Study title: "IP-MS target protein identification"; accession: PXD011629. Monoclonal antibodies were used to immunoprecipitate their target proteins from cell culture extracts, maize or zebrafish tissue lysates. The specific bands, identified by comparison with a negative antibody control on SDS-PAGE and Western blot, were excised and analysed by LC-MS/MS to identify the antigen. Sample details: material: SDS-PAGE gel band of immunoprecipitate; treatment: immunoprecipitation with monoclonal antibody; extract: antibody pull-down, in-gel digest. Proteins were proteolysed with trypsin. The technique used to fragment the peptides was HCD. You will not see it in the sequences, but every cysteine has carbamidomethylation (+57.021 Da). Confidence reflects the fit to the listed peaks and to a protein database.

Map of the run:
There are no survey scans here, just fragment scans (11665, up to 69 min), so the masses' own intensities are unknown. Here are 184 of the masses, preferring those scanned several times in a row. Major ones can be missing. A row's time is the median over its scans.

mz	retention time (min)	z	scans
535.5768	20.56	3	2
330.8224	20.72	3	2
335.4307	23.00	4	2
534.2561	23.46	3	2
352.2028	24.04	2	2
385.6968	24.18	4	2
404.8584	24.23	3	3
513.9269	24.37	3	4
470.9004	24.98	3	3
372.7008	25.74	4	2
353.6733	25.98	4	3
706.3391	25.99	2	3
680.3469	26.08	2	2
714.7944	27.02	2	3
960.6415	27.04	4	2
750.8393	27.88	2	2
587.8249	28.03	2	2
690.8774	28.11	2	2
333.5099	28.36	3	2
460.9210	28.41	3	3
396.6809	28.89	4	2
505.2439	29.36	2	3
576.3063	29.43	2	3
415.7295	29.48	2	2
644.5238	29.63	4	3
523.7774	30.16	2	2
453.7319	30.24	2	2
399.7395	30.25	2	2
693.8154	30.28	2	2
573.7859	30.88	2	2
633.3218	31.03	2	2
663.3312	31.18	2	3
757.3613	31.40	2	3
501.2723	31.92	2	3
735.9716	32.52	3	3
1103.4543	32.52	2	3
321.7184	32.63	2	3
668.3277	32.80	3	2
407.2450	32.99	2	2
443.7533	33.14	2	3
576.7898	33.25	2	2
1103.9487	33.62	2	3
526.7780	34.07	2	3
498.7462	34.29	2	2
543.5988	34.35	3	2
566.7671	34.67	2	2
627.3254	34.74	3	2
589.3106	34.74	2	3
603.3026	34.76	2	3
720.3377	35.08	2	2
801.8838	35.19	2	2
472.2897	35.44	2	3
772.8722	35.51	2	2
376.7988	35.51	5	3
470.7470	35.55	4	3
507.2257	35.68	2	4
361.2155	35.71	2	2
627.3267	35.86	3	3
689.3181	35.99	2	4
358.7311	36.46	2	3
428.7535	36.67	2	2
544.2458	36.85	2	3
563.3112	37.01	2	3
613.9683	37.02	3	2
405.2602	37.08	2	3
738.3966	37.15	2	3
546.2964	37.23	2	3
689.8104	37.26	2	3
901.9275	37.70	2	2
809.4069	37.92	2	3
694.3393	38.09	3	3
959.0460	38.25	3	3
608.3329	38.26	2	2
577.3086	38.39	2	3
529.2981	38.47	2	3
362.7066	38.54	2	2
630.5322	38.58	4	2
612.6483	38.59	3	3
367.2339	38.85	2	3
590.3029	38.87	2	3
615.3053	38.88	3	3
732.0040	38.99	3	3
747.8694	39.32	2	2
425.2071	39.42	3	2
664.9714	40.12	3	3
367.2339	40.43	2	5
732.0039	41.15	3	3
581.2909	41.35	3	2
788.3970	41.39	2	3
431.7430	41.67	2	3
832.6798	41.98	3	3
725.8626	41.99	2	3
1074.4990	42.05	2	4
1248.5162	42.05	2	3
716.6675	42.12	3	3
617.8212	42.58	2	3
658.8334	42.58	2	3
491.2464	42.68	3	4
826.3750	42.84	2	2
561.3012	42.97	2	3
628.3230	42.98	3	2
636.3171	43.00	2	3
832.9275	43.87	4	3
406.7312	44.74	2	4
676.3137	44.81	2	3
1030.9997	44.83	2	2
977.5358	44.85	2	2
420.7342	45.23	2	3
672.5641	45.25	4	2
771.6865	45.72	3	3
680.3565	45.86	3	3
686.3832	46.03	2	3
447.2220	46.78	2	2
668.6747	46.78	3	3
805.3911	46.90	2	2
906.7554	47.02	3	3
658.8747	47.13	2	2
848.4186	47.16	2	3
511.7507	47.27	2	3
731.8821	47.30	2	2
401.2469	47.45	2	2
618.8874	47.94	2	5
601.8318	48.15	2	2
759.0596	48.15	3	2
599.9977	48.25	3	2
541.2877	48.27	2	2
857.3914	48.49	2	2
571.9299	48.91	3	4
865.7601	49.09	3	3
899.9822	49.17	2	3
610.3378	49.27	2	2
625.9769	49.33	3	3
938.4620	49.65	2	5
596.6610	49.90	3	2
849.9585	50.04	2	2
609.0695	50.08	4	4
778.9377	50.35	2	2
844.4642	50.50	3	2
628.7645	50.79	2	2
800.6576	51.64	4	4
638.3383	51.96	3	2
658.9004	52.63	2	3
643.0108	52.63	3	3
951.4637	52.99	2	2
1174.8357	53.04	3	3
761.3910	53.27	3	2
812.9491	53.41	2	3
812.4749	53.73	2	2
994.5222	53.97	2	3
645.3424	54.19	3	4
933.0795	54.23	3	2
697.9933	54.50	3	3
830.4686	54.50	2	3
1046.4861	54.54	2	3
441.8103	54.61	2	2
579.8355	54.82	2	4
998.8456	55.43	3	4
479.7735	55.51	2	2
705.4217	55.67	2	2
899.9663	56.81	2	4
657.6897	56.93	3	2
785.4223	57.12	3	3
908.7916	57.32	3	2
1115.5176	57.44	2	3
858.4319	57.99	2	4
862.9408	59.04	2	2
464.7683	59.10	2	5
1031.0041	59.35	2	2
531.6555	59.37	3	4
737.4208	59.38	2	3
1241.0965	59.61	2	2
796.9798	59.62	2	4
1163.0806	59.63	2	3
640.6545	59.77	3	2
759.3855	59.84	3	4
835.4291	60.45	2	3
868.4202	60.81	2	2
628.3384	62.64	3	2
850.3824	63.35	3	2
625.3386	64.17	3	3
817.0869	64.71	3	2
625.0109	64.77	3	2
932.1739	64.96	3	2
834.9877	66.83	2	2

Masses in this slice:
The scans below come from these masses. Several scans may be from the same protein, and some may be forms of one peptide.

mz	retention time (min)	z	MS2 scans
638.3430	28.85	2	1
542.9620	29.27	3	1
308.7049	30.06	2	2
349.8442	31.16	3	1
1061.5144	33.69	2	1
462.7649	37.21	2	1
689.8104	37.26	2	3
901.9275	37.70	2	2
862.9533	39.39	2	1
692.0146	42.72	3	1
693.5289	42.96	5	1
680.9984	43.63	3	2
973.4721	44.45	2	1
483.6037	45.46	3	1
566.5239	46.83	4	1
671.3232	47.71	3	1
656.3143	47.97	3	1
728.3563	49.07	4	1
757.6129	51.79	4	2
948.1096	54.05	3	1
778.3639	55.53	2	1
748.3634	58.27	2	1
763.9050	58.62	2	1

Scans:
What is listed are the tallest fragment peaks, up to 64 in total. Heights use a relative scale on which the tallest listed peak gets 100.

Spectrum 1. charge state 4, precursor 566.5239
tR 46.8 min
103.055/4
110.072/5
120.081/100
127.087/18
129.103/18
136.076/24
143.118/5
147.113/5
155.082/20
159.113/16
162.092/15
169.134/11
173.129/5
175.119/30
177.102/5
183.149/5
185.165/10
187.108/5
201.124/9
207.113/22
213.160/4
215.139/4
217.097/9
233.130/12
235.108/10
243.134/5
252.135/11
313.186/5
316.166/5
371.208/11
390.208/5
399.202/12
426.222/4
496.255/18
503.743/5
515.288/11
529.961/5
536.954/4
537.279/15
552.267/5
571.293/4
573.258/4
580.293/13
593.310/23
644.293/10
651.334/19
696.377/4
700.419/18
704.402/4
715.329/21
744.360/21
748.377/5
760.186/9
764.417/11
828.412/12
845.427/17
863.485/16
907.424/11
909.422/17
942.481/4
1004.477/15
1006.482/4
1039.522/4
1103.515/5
Labelled peaks: 175.119 (y1), 426.222 (y3), 573.258 (y4), 644.293 (y5), 715.329 (y6), 828.412 (y7), 235.108 (b2), 580.293 (y5-CH4SO), 651.334 (y6-CH4SO), 764.417 (y7-CH4SO), 863.485 (y8-CH4SO), 1006.482 (y17-NH3^2), 217.097 (b2-H2O), 316.166 (b3-H2O), 207.113 (a2), 110.072 (imm H), 120.081 (imm F)
Ranked matches:
* FSVLNSQHM[Oxidation]FEVLAAM[Oxidation]NHR (prob. 0.90)
From: FAST kinase domain-containing protein 2, mitochondrial (FASTKD2, Q9NYY8, Homo sapiens)
Further peaks fit a co-eluting peptide: GPPFPPPPPGAM[Oxidation]FGASR, 3+, precursor 565.95. Ions: 155.082 (b2), 252.135 (b3), 390.208 (y4), 399.202 (b4), 496.255 (b5), 537.279 (y5), 593.310 (b6), 909.422 (y9)

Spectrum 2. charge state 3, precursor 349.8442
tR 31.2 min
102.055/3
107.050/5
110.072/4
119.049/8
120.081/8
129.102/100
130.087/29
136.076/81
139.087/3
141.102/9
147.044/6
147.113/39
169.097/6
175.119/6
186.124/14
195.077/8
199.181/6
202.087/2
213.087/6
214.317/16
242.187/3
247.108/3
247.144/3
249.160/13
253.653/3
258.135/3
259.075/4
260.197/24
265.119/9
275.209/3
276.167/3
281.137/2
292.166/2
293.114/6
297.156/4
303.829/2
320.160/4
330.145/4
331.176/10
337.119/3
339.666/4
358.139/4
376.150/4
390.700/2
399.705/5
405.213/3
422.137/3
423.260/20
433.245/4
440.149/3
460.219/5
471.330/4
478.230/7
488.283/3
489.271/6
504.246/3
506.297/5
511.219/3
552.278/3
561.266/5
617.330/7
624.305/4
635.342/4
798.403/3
Labelled peaks: 147.113 (y1), 260.197 (y2), 423.260 (y3), 186.124 (b2), 478.230 (b4), 129.102 (y1-H2O), 130.087 (y1-NH3), 242.187 (y2-H2O), 506.297 (y4-CH4SO), 635.342 (y5-CH4SO), 798.403 (y6-CH4SO), 169.097 (b2-NH3), 331.176 (b3-H2O), 460.219 (b4-H2O), 561.266 (b5-CH4SO), 265.119 (internal YE-CO), 292.166 (internal KY), 293.114 (internal YE), 422.137 (internal YEM[Oxidation]-H2O), 440.149 (internal YEM[Oxidation]), 102.055 (imm E), 136.076 (imm Y)
Ranked matches:
* GKYEM[Oxidation]YLK (prob. 0.99)
From: Inter-alpha-trypsin inhibitor heavy chain H3 (ITIH3, Q06033, Homo sapiens)

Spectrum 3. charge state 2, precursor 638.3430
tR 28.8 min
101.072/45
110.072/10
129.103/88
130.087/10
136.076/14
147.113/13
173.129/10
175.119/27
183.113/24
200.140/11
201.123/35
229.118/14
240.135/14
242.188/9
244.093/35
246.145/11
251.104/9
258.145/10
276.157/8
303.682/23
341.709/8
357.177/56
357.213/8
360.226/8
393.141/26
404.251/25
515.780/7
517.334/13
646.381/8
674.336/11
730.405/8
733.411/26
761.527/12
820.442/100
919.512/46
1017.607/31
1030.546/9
Labelled peaks: 147.113 (y1), 276.157 (y2), 404.251 (y3), 517.334 (y4), 646.381 (y5), 733.411 (y6), 820.442 (y7), 919.512 (y8), 229.118 (b2), 357.177 (b3), 129.103 (y1-H2O), 130.087 (y1-NH3), 258.145 (y2-H2O), 1030.546 (y9-NH3), 515.780 (y9-NH3^2), 201.123 (a2), 242.188 (internal IK), 244.093 (internal DQ), 101.072 (imm Q)
Ranked matches:
* LDQVSSEIKEK (prob. 0.99)
From: Very-long-chain 3-oxoacyl-CoA reductase (HSD17B12, Q53GQ0, Homo sapiens)

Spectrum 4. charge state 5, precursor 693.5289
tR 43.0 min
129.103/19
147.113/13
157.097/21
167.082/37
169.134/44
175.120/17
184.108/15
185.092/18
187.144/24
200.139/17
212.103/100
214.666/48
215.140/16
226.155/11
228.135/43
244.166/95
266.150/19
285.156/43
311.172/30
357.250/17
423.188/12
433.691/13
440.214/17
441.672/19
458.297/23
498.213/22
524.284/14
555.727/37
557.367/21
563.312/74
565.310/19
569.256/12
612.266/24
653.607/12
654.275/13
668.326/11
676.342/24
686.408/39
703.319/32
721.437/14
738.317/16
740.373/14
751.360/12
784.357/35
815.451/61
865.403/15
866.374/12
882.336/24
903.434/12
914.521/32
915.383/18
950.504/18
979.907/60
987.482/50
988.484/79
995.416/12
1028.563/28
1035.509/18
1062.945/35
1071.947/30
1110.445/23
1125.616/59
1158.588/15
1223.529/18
Labelled peaks: 147.113 (y1), 244.166 (y2), 357.250 (y3), 458.297 (y4), 557.367 (y5), 686.408 (y6), 815.451 (y7), 914.521 (y8), 1028.563 (y9), 1125.616 (y10), 563.312 (y10^2), 738.317 (b6), 866.374 (b7), 433.691 (b7^2), 995.416 (b8), 498.213 (b8^2), 1110.445 (b9), 555.727 (b9^2), 1223.529 (b10), 612.266 (b10^2), 784.357 (b13^2), 915.383 (b15^2), 979.907 (b16^2), 653.607 (b16^3), 1071.947 (b18^2), 129.103 (y1-H2O), 226.155 (y2-H2O), 654.275 (b11-NH3^2), 1062.945 (b18-H2O^2), 157.097 (internal PS-CO), 167.082 (internal PS-H2O), 184.108 (internal PN-CO), 185.092 (internal PS), 187.144 (internal LT-CO), 212.103 (internal PN), 215.140 (internal LT), 311.172 (internal VPN), 440.214 (internal PNVE), 569.256 (internal PNVEE), 668.326 (internal PNVEEV)
Ranked matches:
* GHREEEQEDLTKDM[Oxidation]DEPSPVPNVEEVTLPK (prob. 0.99)
From: SWI/SNF complex subunit SMARCC2 (SMARCC2, Q8TAQ2, Homo sapiens)

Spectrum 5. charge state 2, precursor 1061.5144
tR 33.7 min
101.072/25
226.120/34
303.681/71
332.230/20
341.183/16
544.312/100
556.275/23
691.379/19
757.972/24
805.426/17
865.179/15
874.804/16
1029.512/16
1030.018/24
Labelled peaks: 332.230 (y3), 544.312 (y5), 691.379 (y6), 805.426 (y7), 556.275 (b5), 226.120 (internal PQ), 341.183 (internal PDK), 101.072 (imm Q)
Ranked matches:
* TPQQTSASQQM[Oxidation]LNFPDKGK (prob. 0.90)
From: SWI/SNF complex subunit SMARCC2 (SMARCC2, Q8TAQ2, Homo sapiens)

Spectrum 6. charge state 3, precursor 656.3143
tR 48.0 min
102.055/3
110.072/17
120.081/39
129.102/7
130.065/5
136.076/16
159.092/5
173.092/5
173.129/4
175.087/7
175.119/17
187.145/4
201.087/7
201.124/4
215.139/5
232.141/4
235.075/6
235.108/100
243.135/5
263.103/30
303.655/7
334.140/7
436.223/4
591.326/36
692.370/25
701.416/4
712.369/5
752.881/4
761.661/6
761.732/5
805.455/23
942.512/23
Labelled peaks: 175.119 (y1), 591.326 (y5), 692.370 (y6), 805.455 (y7), 942.512 (y8), 752.881 (y13^2), 263.103 (b2), 334.140 (b3), 235.108 (a2), 173.092 (internal TA), 187.145 (internal LT-CO), 201.087 (internal AE), 215.139 (internal LT), 235.075 (internal M[Oxidation]S), 102.055 (imm E), 110.072 (imm H), 120.081 (imm F)
Ranked matches:
* DFAEM[Oxidation]SSQLHLTPFTAR (prob. 0.99)
From: Apoptosis regulator Bcl-2 (BCL2, P10415, Homo sapiens)

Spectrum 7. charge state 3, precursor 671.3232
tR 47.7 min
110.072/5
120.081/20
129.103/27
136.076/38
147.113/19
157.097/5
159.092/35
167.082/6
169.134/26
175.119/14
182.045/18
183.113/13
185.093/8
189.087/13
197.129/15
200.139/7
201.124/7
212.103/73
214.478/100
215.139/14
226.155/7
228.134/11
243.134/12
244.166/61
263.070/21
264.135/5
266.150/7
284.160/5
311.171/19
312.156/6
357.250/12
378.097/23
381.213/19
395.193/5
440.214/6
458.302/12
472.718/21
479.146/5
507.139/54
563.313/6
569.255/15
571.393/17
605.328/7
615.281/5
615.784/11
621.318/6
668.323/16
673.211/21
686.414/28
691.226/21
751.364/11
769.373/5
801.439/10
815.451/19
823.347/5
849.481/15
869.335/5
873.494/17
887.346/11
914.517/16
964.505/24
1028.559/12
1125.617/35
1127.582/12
Compared with scan 4, the neutral mass is about 1451.66 Da lighter. Shared peaks include that scan's y3, y4, y6, y7, y8, y9, y10 and y10^2.
Labelled peaks: 147.113 (y1), 244.166 (y2), 357.250 (y3), 458.302 (y4), 686.414 (y6), 815.451 (y7), 914.517 (y8), 1028.559 (y9), 1125.617 (y10), 563.313 (y10^2), 263.070 (b2), 378.097 (b3), 507.139 (b4), 691.226 (b6), 887.346 (b8), 129.103 (y1-H2O), 226.155 (y2-H2O), 673.211 (b6-H2O), 823.347 (b8-CH4SO), 869.335 (b8-H2O), 479.146 (a4), 266.150 (internal SPV-H2O), 284.160 (internal SPV), 311.171 (internal VPN), 381.213 (internal PSPV), 440.214 (internal PNVE), 569.255 (internal PNVEE), 668.323 (internal PNVEEV)
Ranked matches:
* DM[Oxidation]DEPSPVPNVEEVTLPK (prob. 0.99)
From: SWI/SNF complex subunit SMARCC2 (SMARCC2, Q8TAQ2, Homo sapiens)

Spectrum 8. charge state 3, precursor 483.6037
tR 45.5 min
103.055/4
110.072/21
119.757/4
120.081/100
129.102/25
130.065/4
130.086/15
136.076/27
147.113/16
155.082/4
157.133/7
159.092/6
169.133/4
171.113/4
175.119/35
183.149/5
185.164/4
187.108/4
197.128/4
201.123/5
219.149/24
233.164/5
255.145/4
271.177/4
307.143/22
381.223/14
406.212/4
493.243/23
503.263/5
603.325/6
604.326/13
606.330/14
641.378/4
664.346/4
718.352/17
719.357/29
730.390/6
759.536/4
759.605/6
Labelled peaks: 147.113 (y1), 307.143 (y2), 406.212 (y3), 493.243 (y4), 606.330 (y5), 503.263 (b4), 730.390 (b6), 129.102 (y1-H2O), 130.086 (y1-NH3)
Ranked matches:
* KM[Oxidation]ININILSVCK (prob. 0.99)
From: Very-long-chain 3-oxoacyl-CoA reductase (HSD17B12, Q53GQ0, Homo sapiens)

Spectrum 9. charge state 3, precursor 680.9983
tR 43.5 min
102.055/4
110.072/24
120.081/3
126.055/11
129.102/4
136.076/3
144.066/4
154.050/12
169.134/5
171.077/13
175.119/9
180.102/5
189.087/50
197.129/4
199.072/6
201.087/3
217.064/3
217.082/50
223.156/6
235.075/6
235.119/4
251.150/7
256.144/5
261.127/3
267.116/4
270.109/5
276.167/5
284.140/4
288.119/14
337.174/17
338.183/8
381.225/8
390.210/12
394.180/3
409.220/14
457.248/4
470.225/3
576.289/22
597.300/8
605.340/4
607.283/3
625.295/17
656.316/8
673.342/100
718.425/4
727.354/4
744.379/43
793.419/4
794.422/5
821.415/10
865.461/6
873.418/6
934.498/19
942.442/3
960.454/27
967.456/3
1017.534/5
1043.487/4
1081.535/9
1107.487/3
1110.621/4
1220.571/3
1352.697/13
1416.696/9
Labelled peaks: 175.119 (y1), 276.167 (y2), 390.210 (y3), 576.289 (y4), 673.342 (y5), 337.174 (y5^2), 744.379 (y6), 873.418 (y7), 960.454 (y8), 1107.487 (y9), 1220.571 (y10), 1416.696 (y12), 217.082 (b2), 288.119 (b3), 625.295 (b6), 821.415 (b8), 934.498 (b9), 1081.535 (b10), 656.316 (y5-NH3), 727.354 (y6-NH3), 942.442 (y8-H2O), 1043.487 (y9-CH4SO), 1352.697 (y12-CH4SO), 199.072 (b2-H2O), 270.109 (b3-H2O), 470.225 (b5-H2O), 607.283 (b6-H2O), 1017.534 (b10-CH4SO), 189.087 (a2), 597.300 (a6), 793.419 (a8), 169.134 (internal PV-CO), 197.129 (internal PV), 201.087 (internal EA), 217.064 (internal M[Oxidation]S-H2O), 223.156 (internal LH-CO), 235.075 (internal M[Oxidation]S), 235.119 (internal HP), 251.150 (internal LH), 256.144 (internal PW-CO), 261.127 (internal LM[Oxidation]), 284.140 (internal PW), 338.183 (internal SLH), 409.220 (internal ASLH), 457.248 (internal PVLM[Oxidation]), 102.055 (imm E), 110.072 (imm H)
Ranked matches:
* SEASLHPVLM[Oxidation]SEAPWNTR (prob. 0.99)
From: Actin-like protein 6A (ACTL6A, O96019, Homo sapiens)

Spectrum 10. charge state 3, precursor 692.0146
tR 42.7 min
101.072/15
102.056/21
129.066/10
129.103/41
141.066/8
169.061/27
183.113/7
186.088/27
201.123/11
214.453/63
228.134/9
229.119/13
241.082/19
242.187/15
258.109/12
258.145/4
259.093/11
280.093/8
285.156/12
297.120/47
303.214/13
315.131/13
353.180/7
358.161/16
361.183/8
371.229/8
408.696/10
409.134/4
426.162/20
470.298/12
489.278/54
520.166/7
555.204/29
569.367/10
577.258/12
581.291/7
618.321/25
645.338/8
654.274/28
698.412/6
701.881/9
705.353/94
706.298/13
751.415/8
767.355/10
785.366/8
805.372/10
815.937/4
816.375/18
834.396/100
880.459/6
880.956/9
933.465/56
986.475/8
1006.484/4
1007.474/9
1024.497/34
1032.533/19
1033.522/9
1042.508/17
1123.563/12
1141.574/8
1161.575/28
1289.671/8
Labelled peaks: 303.214 (y2), 489.278 (y4), 618.321 (y5), 705.353 (y6), 353.180 (y6^2), 834.396 (y7), 933.465 (y8), 1032.533 (y9), 1161.575 (y10), 581.291 (y10^2), 1289.671 (y11), 645.338 (y11^2), 701.881 (y12^2), 751.415 (y13^2), 815.937 (y14^2), 880.459 (y15^2), 315.131 (b3), 785.366 (b7), 1042.508 (b9), 1141.574 (b10), 129.103 (y1-H2O), 408.696 (y7-H2O^2), 169.061 (b2-H2O), 297.120 (b3-H2O), 426.162 (b4-H2O), 555.204 (b5-H2O), 654.274 (b6-H2O), 767.355 (b7-H2O), 1024.497 (b9-H2O), 1123.563 (b10-H2O), 102.056 (a1), 186.088 (internal GQ), 201.123 (internal EV-CO), 229.119 (internal EV), 241.082 (internal EE-H2O), 242.187 (internal LK), 258.109 (internal QE), 258.145 (internal KE), 259.093 (internal EE), 358.161 (internal EEV), 371.229 (internal LKE), 470.298 (internal EVLK), 101.072 (imm Q), 880.956 (y15^2 13C)
Ranked matches:
* EGQEEVLKEVVESEGERK (prob. 0.99)
From: SWI/SNF complex subunit SMARCC2 (SMARCC2, Q8TAQ2, Homo sapiens)

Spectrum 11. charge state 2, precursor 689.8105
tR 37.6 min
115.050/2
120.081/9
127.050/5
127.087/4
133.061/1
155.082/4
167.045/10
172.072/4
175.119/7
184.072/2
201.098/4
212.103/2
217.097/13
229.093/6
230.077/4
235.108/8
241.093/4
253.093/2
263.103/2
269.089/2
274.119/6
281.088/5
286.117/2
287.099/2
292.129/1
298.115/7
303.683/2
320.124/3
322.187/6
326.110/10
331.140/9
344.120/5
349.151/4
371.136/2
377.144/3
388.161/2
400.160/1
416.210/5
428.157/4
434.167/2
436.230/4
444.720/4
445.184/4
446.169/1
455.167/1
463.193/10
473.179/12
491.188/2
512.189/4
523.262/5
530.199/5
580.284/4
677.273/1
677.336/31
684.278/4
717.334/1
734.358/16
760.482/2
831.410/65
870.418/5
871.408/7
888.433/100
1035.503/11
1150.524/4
Labelled peaks: no assignments
Ranked matches: none found

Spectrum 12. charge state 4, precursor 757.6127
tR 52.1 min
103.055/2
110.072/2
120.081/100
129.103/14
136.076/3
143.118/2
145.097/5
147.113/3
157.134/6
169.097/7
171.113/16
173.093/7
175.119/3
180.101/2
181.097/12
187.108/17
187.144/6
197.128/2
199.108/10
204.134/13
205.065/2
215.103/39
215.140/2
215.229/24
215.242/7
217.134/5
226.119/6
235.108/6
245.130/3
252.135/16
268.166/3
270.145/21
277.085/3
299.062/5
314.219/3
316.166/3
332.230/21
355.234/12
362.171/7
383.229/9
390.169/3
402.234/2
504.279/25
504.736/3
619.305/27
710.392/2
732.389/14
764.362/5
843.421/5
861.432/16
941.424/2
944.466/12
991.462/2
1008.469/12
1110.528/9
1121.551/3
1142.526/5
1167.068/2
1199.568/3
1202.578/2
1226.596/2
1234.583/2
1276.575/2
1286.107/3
Labelled peaks: 147.113 (y1), 204.134 (y2), 332.230 (y3), 504.279 (y5), 619.305 (y6), 732.389 (y7), 861.432 (y8), 1008.469 (y9), 504.736 (y9^2), 1121.551 (y10), 941.424 (y17^2), 1142.526 (y21^2), 1234.583 (y23^2), 215.103 (b2), 362.171 (b3), 129.103 (y1-H2O), 314.219 (y3-H2O), 843.421 (y8-H2O), 944.466 (y9-CH4SO), 1110.528 (y21-CH4SO^2), 187.108 (a2), 143.118 (internal IG-CO), 145.097 (internal TA-CO), 171.113 (internal IG), 173.093 (internal TA), 181.097 (internal PT-H2O), 187.144 (internal TL-CO), 197.128 (internal TL-H2O), 199.108 (internal PT), 205.065 (internal GM[Oxidation]), 215.140 (internal TL), 217.134 (internal FP-CO), 245.130 (internal FP), 252.135 (internal PTA-H2O), 270.145 (internal PTA), 277.085 (internal M[Oxidation]E), 383.229 (internal PTAI), 390.169 (internal LM[Oxidation]E), 120.081 (imm F)
Ranked matches:
* VDFPTAIGM[Oxidation]VVERDDGSTLM[Oxidation]EIDGDKGK (prob. 0.99)
From: Actin-like protein 6A (ACTL6A, O96019, Homo sapiens)

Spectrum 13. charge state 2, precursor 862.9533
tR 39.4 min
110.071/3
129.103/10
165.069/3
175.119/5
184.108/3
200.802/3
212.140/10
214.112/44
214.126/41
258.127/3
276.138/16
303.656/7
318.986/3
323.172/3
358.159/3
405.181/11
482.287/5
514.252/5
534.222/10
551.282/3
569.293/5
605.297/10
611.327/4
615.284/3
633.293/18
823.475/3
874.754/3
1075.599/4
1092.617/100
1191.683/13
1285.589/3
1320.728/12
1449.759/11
Labelled peaks: 175.119 (y1), 482.287 (y4), 611.327 (y5), 823.475 (y7), 1092.617 (y10), 1191.683 (y11), 1320.728 (y12), 1449.759 (y13), 276.138 (b2), 405.181 (b3), 534.222 (b4), 633.293 (b5), 1075.599 (y10-NH3), 212.140 (b2-CH4SO), 258.127 (b2-H2O), 569.293 (b5-CH4SO), 615.284 (b5-H2O), 605.297 (a5), 358.159 (internal EEV), 110.071 (imm H)
Ranked matches:
* M[Oxidation]KEEVPTALVEAHVR (prob. 0.99)
From: SWI/SNF complex subunit SMARCC2 (SMARCC2, Q8TAQ2, Homo sapiens)

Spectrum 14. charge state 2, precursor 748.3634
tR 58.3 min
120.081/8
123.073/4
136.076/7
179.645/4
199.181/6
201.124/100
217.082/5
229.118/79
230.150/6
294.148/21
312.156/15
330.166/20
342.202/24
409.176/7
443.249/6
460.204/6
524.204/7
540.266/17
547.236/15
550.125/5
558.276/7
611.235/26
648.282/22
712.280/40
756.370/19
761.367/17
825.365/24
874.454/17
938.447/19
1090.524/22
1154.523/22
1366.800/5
Labelled peaks: 294.148 (y2), 409.176 (y3), 524.204 (y4), 611.235 (y5), 712.280 (y6), 825.365 (y7), 938.447 (y8), 1154.523 (y10), 229.118 (b2), 342.202 (b3), 558.276 (b5), 230.150 (y2-CH4SO), 460.204 (y4-CH4SO), 547.236 (y5-CH4SO), 648.282 (y6-CH4SO), 761.367 (y7-CH4SO), 874.454 (y8-CH4SO), 1090.524 (y10-CH4SO), 540.266 (b5-H2O), 201.124 (a2), 217.082 (internal SE), 312.156 (internal ISE-H2O), 330.166 (internal ISE), 443.249 (internal IISE)
Ranked matches:
* DIISELLTSDDM[Oxidation]K (prob. 0.99)
From: FAST kinase domain-containing protein 2, mitochondrial (FASTKD2, Q9NYY8, Homo sapiens)

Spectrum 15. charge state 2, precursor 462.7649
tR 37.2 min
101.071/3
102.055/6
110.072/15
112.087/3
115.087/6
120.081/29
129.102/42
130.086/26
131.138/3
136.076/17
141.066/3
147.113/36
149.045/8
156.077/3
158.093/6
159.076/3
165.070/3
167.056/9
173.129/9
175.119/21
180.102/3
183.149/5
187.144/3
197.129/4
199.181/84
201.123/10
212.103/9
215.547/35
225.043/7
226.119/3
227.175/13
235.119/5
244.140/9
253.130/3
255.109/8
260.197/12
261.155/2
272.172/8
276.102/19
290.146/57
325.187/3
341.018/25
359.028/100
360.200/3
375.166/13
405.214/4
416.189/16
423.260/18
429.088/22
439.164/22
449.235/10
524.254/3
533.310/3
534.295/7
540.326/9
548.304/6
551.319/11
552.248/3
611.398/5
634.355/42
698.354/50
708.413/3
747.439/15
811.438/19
Labelled peaks: 147.113 (y1), 260.197 (y2), 423.260 (y3), 551.319 (y4), 698.354 (y5), 811.438 (y6), 227.175 (b2), 129.102 (y1-H2O), 130.086 (y1-NH3), 533.310 (y4-H2O), 534.295 (y4-NH3), 634.355 (y5-CH4SO), 747.439 (y6-CH4SO), 199.181 (a2), 405.214 (internal QYL), 439.164 (internal M[Oxidation]QY), 552.248 (internal IM[Oxidation]QY), 101.071 (imm Q), 136.076 (imm Y)
Ranked matches:
* LIM[Oxidation]QYLK (prob. 0.99)
From: WD40 repeat-containing protein SMU1 (SMU1, Q2TAY7, Homo sapiens)

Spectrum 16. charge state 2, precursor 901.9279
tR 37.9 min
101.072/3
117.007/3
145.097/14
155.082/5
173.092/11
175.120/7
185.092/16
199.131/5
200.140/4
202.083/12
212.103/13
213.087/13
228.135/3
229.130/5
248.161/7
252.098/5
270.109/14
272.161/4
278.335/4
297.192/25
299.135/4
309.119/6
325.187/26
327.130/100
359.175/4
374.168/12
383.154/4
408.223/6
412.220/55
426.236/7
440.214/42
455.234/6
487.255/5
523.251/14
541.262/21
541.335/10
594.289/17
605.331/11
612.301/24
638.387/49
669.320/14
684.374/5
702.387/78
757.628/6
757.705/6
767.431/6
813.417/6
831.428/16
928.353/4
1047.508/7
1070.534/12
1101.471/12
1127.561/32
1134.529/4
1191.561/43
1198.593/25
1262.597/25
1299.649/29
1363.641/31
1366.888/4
Labelled peaks: 248.161 (y2), 605.331 (y5), 702.387 (y6), 831.428 (y7), 1047.508 (y9), 1134.529 (y10), 1191.561 (y11), 1262.597 (y12), 1363.641 (y13), 213.087 (b2), 270.109 (b3), 327.130 (b4), 440.214 (b5), 541.262 (b6), 612.301 (b7), 669.320 (b8), 1101.471 (b12), 541.335 (y5-CH4SO), 638.387 (y6-CH4SO), 684.374 (y6-H2O), 767.431 (y7-CH4SO), 813.417 (y7-H2O), 1070.534 (y10-CH4SO), 1127.561 (y11-CH4SO), 1198.593 (y12-CH4SO), 1299.649 (y13-CH4SO), 252.098 (b3-H2O), 309.119 (b4-H2O), 523.251 (b6-H2O), 594.289 (b7-H2O), 185.092 (a2), 299.135 (a4), 412.220 (a5), 145.097 (internal TA-CO), 155.082 (internal PG), 173.092 (internal TA), 212.103 (internal PGG), 228.135 (internal GGI), 272.161 (internal GIT), 325.187 (internal PGGI), 426.236 (internal PGGIT), 455.234 (internal PPM[Oxidation]L)
Ranked matches:
* DPGGITAGSTDEPPM[Oxidation]LTK (prob. 0.99)
From: B-cell CLL/lymphoma 7 protein family member C (BCL7C, Q8WUZ0, Homo sapiens)

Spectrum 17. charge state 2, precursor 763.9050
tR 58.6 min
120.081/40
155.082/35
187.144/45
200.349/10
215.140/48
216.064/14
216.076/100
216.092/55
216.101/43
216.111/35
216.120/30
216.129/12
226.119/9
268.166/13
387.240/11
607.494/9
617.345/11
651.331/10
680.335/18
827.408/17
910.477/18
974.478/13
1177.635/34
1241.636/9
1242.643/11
Labelled peaks: 680.335 (y6), 827.408 (y7), 974.478 (y8), 1241.636 (y11), 215.140 (b2), 910.477 (y8-CH4SO), 1177.635 (y11-CH4SO), 268.166 (b3-H2O), 187.144 (a2), 226.119 (internal APG), 120.081 (imm F), 1242.643 (y11 13C)
Ranked matches:
* TLAPGLFFSLM[Oxidation]ASR (prob. 0.90)
From: Dehydrogenase/reductase SDR family member 7B (DHRS7B, Q6IAN0, Homo sapiens)

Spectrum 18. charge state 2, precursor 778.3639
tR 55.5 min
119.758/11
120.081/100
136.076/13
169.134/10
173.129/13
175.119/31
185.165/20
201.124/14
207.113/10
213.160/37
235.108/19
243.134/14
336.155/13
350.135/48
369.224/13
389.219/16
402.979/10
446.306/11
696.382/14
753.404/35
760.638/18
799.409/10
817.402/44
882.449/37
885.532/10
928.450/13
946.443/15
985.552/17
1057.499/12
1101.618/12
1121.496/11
Labelled peaks: 175.119 (y1), 369.224 (y3), 817.402 (y7), 946.443 (y8), 350.135 (b3), 696.382 (y6-CH4SO), 753.404 (y7-CH4SO), 882.449 (y8-CH4SO), 243.134 (internal LE), 120.081 (imm F)
Ranked matches:
* SDFFLEGPFM[Oxidation]PPR (prob. 0.70)
From: Eukaryotic translation initiation factor 4 gamma 2 (EIF4G2, P78344, Homo sapiens), if the peptide is right

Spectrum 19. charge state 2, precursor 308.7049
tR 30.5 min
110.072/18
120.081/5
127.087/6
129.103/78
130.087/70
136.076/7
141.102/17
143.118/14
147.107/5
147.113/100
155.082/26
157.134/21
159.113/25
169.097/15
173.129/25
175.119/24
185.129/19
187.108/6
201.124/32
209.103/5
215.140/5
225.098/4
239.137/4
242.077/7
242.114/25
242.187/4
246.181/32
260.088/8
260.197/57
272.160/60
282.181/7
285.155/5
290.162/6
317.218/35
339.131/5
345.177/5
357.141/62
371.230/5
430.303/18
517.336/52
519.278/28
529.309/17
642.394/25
Labelled peaks: no assignments
Ranked matches: no reliable match

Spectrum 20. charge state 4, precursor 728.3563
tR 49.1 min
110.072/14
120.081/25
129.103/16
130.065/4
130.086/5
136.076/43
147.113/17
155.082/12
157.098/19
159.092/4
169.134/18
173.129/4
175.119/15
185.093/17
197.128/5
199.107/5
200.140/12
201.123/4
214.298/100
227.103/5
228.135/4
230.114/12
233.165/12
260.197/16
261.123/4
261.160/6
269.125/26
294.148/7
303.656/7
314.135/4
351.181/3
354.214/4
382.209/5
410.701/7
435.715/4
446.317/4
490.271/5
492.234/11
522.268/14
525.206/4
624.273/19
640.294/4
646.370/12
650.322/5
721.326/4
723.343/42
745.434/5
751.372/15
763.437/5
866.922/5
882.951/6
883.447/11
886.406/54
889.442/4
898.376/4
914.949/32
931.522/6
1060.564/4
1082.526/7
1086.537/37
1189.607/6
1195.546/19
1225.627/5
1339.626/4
Labelled peaks: 147.113 (y1), 294.148 (y2), 490.271 (y4), 646.370 (y5), 745.434 (y6), 931.522 (y7), 1060.564 (y8), 1189.607 (y9), 914.949 (y15^2), 525.206 (b5), 624.273 (b6), 723.343 (b7), 886.406 (b8), 492.234 (b9^2), 1082.526 (b10), 129.103 (y1-H2O), 130.086 (y1-NH3), 522.268 (y8-NH3^2), 882.951 (y15-CH4SO^2), 269.125 (internal PGN), 382.209 (internal PGNL), 640.294 (internal PGNLEE), 110.072 (imm H), 136.076 (imm Y), 159.092 (imm W), 883.447 (y15-CH4SO^2 13C)
Ranked matches:
* N[Deamidated]NASHVVYPVPGNLEEEEWVRPVM[Oxidation]K (prob. 0.55)
* NN[Deamidated]ASHVVYPVPGNLEEEEWVRPVM[Oxidation]K (prob. 0.40)
From: SWI/SNF complex subunit SMARCC2 (SMARCC2, Q8TAQ2, Homo sapiens)

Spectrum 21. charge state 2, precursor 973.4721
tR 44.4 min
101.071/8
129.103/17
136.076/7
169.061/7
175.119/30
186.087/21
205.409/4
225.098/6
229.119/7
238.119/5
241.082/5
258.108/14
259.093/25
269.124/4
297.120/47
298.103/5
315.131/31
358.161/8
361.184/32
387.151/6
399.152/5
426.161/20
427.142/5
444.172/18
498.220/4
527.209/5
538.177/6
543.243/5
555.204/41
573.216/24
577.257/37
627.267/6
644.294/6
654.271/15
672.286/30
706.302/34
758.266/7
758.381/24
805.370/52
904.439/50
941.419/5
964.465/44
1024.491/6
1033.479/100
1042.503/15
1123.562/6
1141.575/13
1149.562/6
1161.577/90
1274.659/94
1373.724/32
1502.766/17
Against scan 10, this peptide measures about 128.09 Da lighter. The peaks in common include that scan's b3, b9 and b10. Moved by the same mass: scan 10's y2 to 175.119 (y1 here), y4 to 361.184 (y3 here), y6 to 577.257 (y5 here), y7 to 706.302 (y6 here), y8 to 805.370 (y7 here).
Labelled peaks: 175.119 (y1), 361.184 (y3), 577.257 (y5), 706.302 (y6), 805.370 (y7), 904.439 (y8), 1033.479 (y9), 1161.577 (y10), 1274.659 (y11), 1373.724 (y12), 1502.766 (y13), 315.131 (b3), 444.172 (b4), 573.216 (b5), 672.286 (b6), 1042.503 (b9), 1141.575 (b10), 169.061 (b2-H2O), 297.120 (b3-H2O), 298.103 (b3-NH3), 426.161 (b4-H2O), 427.142 (b4-NH3), 555.204 (b5-H2O), 654.271 (b6-H2O), 1024.491 (b9-H2O), 1123.562 (b10-H2O), 644.294 (a6), 964.465 (precursor-H2O^2), 186.087 (internal GQ), 229.119 (internal EV), 241.082 (internal EE-H2O), 258.108 (internal QE), 259.093 (internal EE), 358.161 (internal EEV), 387.151 (internal QEE), 101.071 (imm Q)
Ranked matches:
* EGQEEVLKEVVESEGER (prob. 0.99)
From: SWI/SNF complex subunit SMARCC2 (SMARCC2, Q8TAQ2, Homo sapiens)

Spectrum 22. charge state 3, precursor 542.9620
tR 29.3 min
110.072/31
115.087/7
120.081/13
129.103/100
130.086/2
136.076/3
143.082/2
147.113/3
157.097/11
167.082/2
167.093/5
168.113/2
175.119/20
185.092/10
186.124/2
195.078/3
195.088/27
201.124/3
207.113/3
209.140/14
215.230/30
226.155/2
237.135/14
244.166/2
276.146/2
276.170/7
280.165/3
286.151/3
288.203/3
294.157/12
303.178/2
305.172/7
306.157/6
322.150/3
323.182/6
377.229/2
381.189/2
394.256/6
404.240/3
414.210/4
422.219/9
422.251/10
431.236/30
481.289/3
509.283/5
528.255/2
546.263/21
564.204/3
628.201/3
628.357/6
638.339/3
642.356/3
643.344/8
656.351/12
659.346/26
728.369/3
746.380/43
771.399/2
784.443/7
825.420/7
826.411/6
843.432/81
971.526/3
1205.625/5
Labelled peaks: 175.119 (y1), 303.178 (y2), 431.236 (y3), 546.263 (y4), 659.346 (y5), 746.380 (y6), 843.432 (y7), 422.219 (y7^2), 971.526 (y8), 1205.625 (y10), 186.124 (b2), 323.182 (b3), 422.251 (b4), 509.283 (b5), 656.351 (b6), 784.443 (b7), 286.151 (y2-NH3), 414.210 (y3-NH3), 528.255 (y4-H2O), 728.369 (y6-H2O), 825.420 (y7-H2O), 826.411 (y7-NH3), 168.113 (b2-H2O), 305.172 (b3-H2O), 306.157 (b3-NH3), 404.240 (b4-H2O), 638.339 (b6-H2O), 394.256 (a4), 481.289 (a5), 628.357 (a6), 157.097 (internal PS-CO), 167.082 (internal PS-H2O), 167.093 (internal GH-CO), 185.092 (internal PS), 195.088 (internal GH), 201.124 (internal SL), 209.140 (internal HV-CO), 226.155 (internal KP), 237.135 (internal HV), 276.170 (internal FK), 294.157 (internal GHV), 381.189 (internal GHVS), 110.072 (imm H), 120.081 (imm F)
Ranked matches:
* KGHVSFKPSLDQQR (prob. 0.99)
From: Inter-alpha-trypsin inhibitor heavy chain H3 (ITIH3, Q06033, Homo sapiens)

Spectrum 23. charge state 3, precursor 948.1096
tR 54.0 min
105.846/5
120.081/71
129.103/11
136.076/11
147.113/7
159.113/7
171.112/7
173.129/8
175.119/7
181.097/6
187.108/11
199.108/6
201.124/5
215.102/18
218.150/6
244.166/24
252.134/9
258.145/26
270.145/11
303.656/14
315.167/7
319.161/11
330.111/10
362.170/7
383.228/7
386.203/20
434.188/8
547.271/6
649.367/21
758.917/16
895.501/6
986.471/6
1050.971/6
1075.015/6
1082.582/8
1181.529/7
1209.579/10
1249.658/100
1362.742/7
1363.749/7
Compared with scan 12, the neutral mass is about 185.11 Da lighter. The peaks in common include that scan's b2, b3 and y1. Moved by the same mass: scan 12's y5 to 319.161 (y3 here), y6 to 434.188 (y4 here), y7 to 547.271 (y5 here).
Labelled peaks: 147.113 (y1), 319.161 (y3), 434.188 (y4), 547.271 (y5), 1181.529 (y11), 215.102 (b2), 362.170 (b3), 129.103 (y1-H2O), 1082.582 (b11-CH4SO), 187.108 (a2), 252.134 (internal PTA-H2O), 270.145 (internal PTA), 383.228 (internal PTAI), 120.081 (imm F)
Ranked matches:
* VDFPTAIGM[Oxidation]VVERDDGSTLM[Oxidation]EIDGDK (prob. 0.90)
From: Actin-like protein 6A (ACTL6A, O96019, Homo sapiens)

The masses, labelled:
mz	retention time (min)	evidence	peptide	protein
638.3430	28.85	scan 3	LDQVSSEIKEK	HSD17B12
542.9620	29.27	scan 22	KGHVSFKPSLDQQR	ITIH3
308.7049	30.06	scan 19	unknown	-
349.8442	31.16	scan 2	GKYEM[Oxidation]YLK	ITIH3
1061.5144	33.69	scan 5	TPQQTSASQQM[Oxidation]LNFPDKGK	SMARCC2
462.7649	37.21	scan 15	LIM[Oxidation]QYLK	SMU1
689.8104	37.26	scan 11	unknown	-
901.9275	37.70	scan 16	DPGGITAGSTDEPPM[Oxidation]LTK	BCL7C
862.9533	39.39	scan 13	M[Oxidation]KEEVPTALVEAHVR	SMARCC2
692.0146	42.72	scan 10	EGQEEVLKEVVESEGERK	SMARCC2
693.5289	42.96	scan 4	GHREEEQEDLTKDM[Oxidation]DEPSPVPNVEEVTLPK	SMARCC2
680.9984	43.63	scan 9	SEASLHPVLM[Oxidation]SEAPWNTR	ACTL6A
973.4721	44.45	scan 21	EGQEEVLKEVVESEGER	SMARCC2
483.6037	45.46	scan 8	KM[Oxidation]ININILSVCK	HSD17B12
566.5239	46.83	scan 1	FSVLNSQHM[Oxidation]FEVLAAM[Oxidation]NHR	FASTKD2
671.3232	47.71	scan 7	DM[Oxidation]DEPSPVPNVEEVTLPK	SMARCC2
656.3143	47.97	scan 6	DFAEM[Oxidation]SSQLHLTPFTAR	BCL2
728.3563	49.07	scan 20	N[Deamidated]NASHVVYPVPGNLEEEEWVRPVM[Oxidation]K (site uncertain)	SMARCC2
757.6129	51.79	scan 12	VDFPTAIGM[Oxidation]VVERDDGSTLM[Oxidation]EIDGDKGK	ACTL6A
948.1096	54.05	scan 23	VDFPTAIGM[Oxidation]VVERDDGSTLM[Oxidation]EIDGDK	ACTL6A
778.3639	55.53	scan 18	SDFFLEGPFM[Oxidation]PPR (uncertain)	EIF4G2, if the peptide is right
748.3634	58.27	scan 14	DIISELLTSDDM[Oxidation]K	FASTKD2
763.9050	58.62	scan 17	TLAPGLFFSLM[Oxidation]ASR	DHRS7B

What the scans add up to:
- Scans 1 and 14: 2 peptides of FAST kinase domain-containing protein 2, mitochondrial (FASTKD2, Q9NYY8, Homo sapiens). These scans cover residues 340-358 and 523-535 of its 710 residues.
- Scans 2 and 22: 2 peptides of Inter-alpha-trypsin inhibitor heavy chain H3 (ITIH3, Q06033, Homo sapiens). These scans cover residues 165-172 and 221-234 of its 890 residues.
- Scans 3 and 8: 2 peptides of Very-long-chain 3-oxoacyl-CoA reductase (HSD17B12, Q53GQ0, Homo sapiens). These scans cover residues 87-97 and 156-167 of its 312 residues.
- Scans 4, 5, 7, 10, 13, 20 and 21: 7 peptides of SWI/SNF complex subunit SMARCC2 (SMARCC2, Q8TAQ2, Homo sapiens). These scans cover residues 172-196, 330-359, 548-566, 703-717 and 829-846 of its 1214 residues.
- Scans 9, 12 and 23: 3 peptides of Actin-like protein 6A (ACTL6A, O96019, Homo sapiens). These scans cover residues 35-62 and 113-130 of its 429 residues.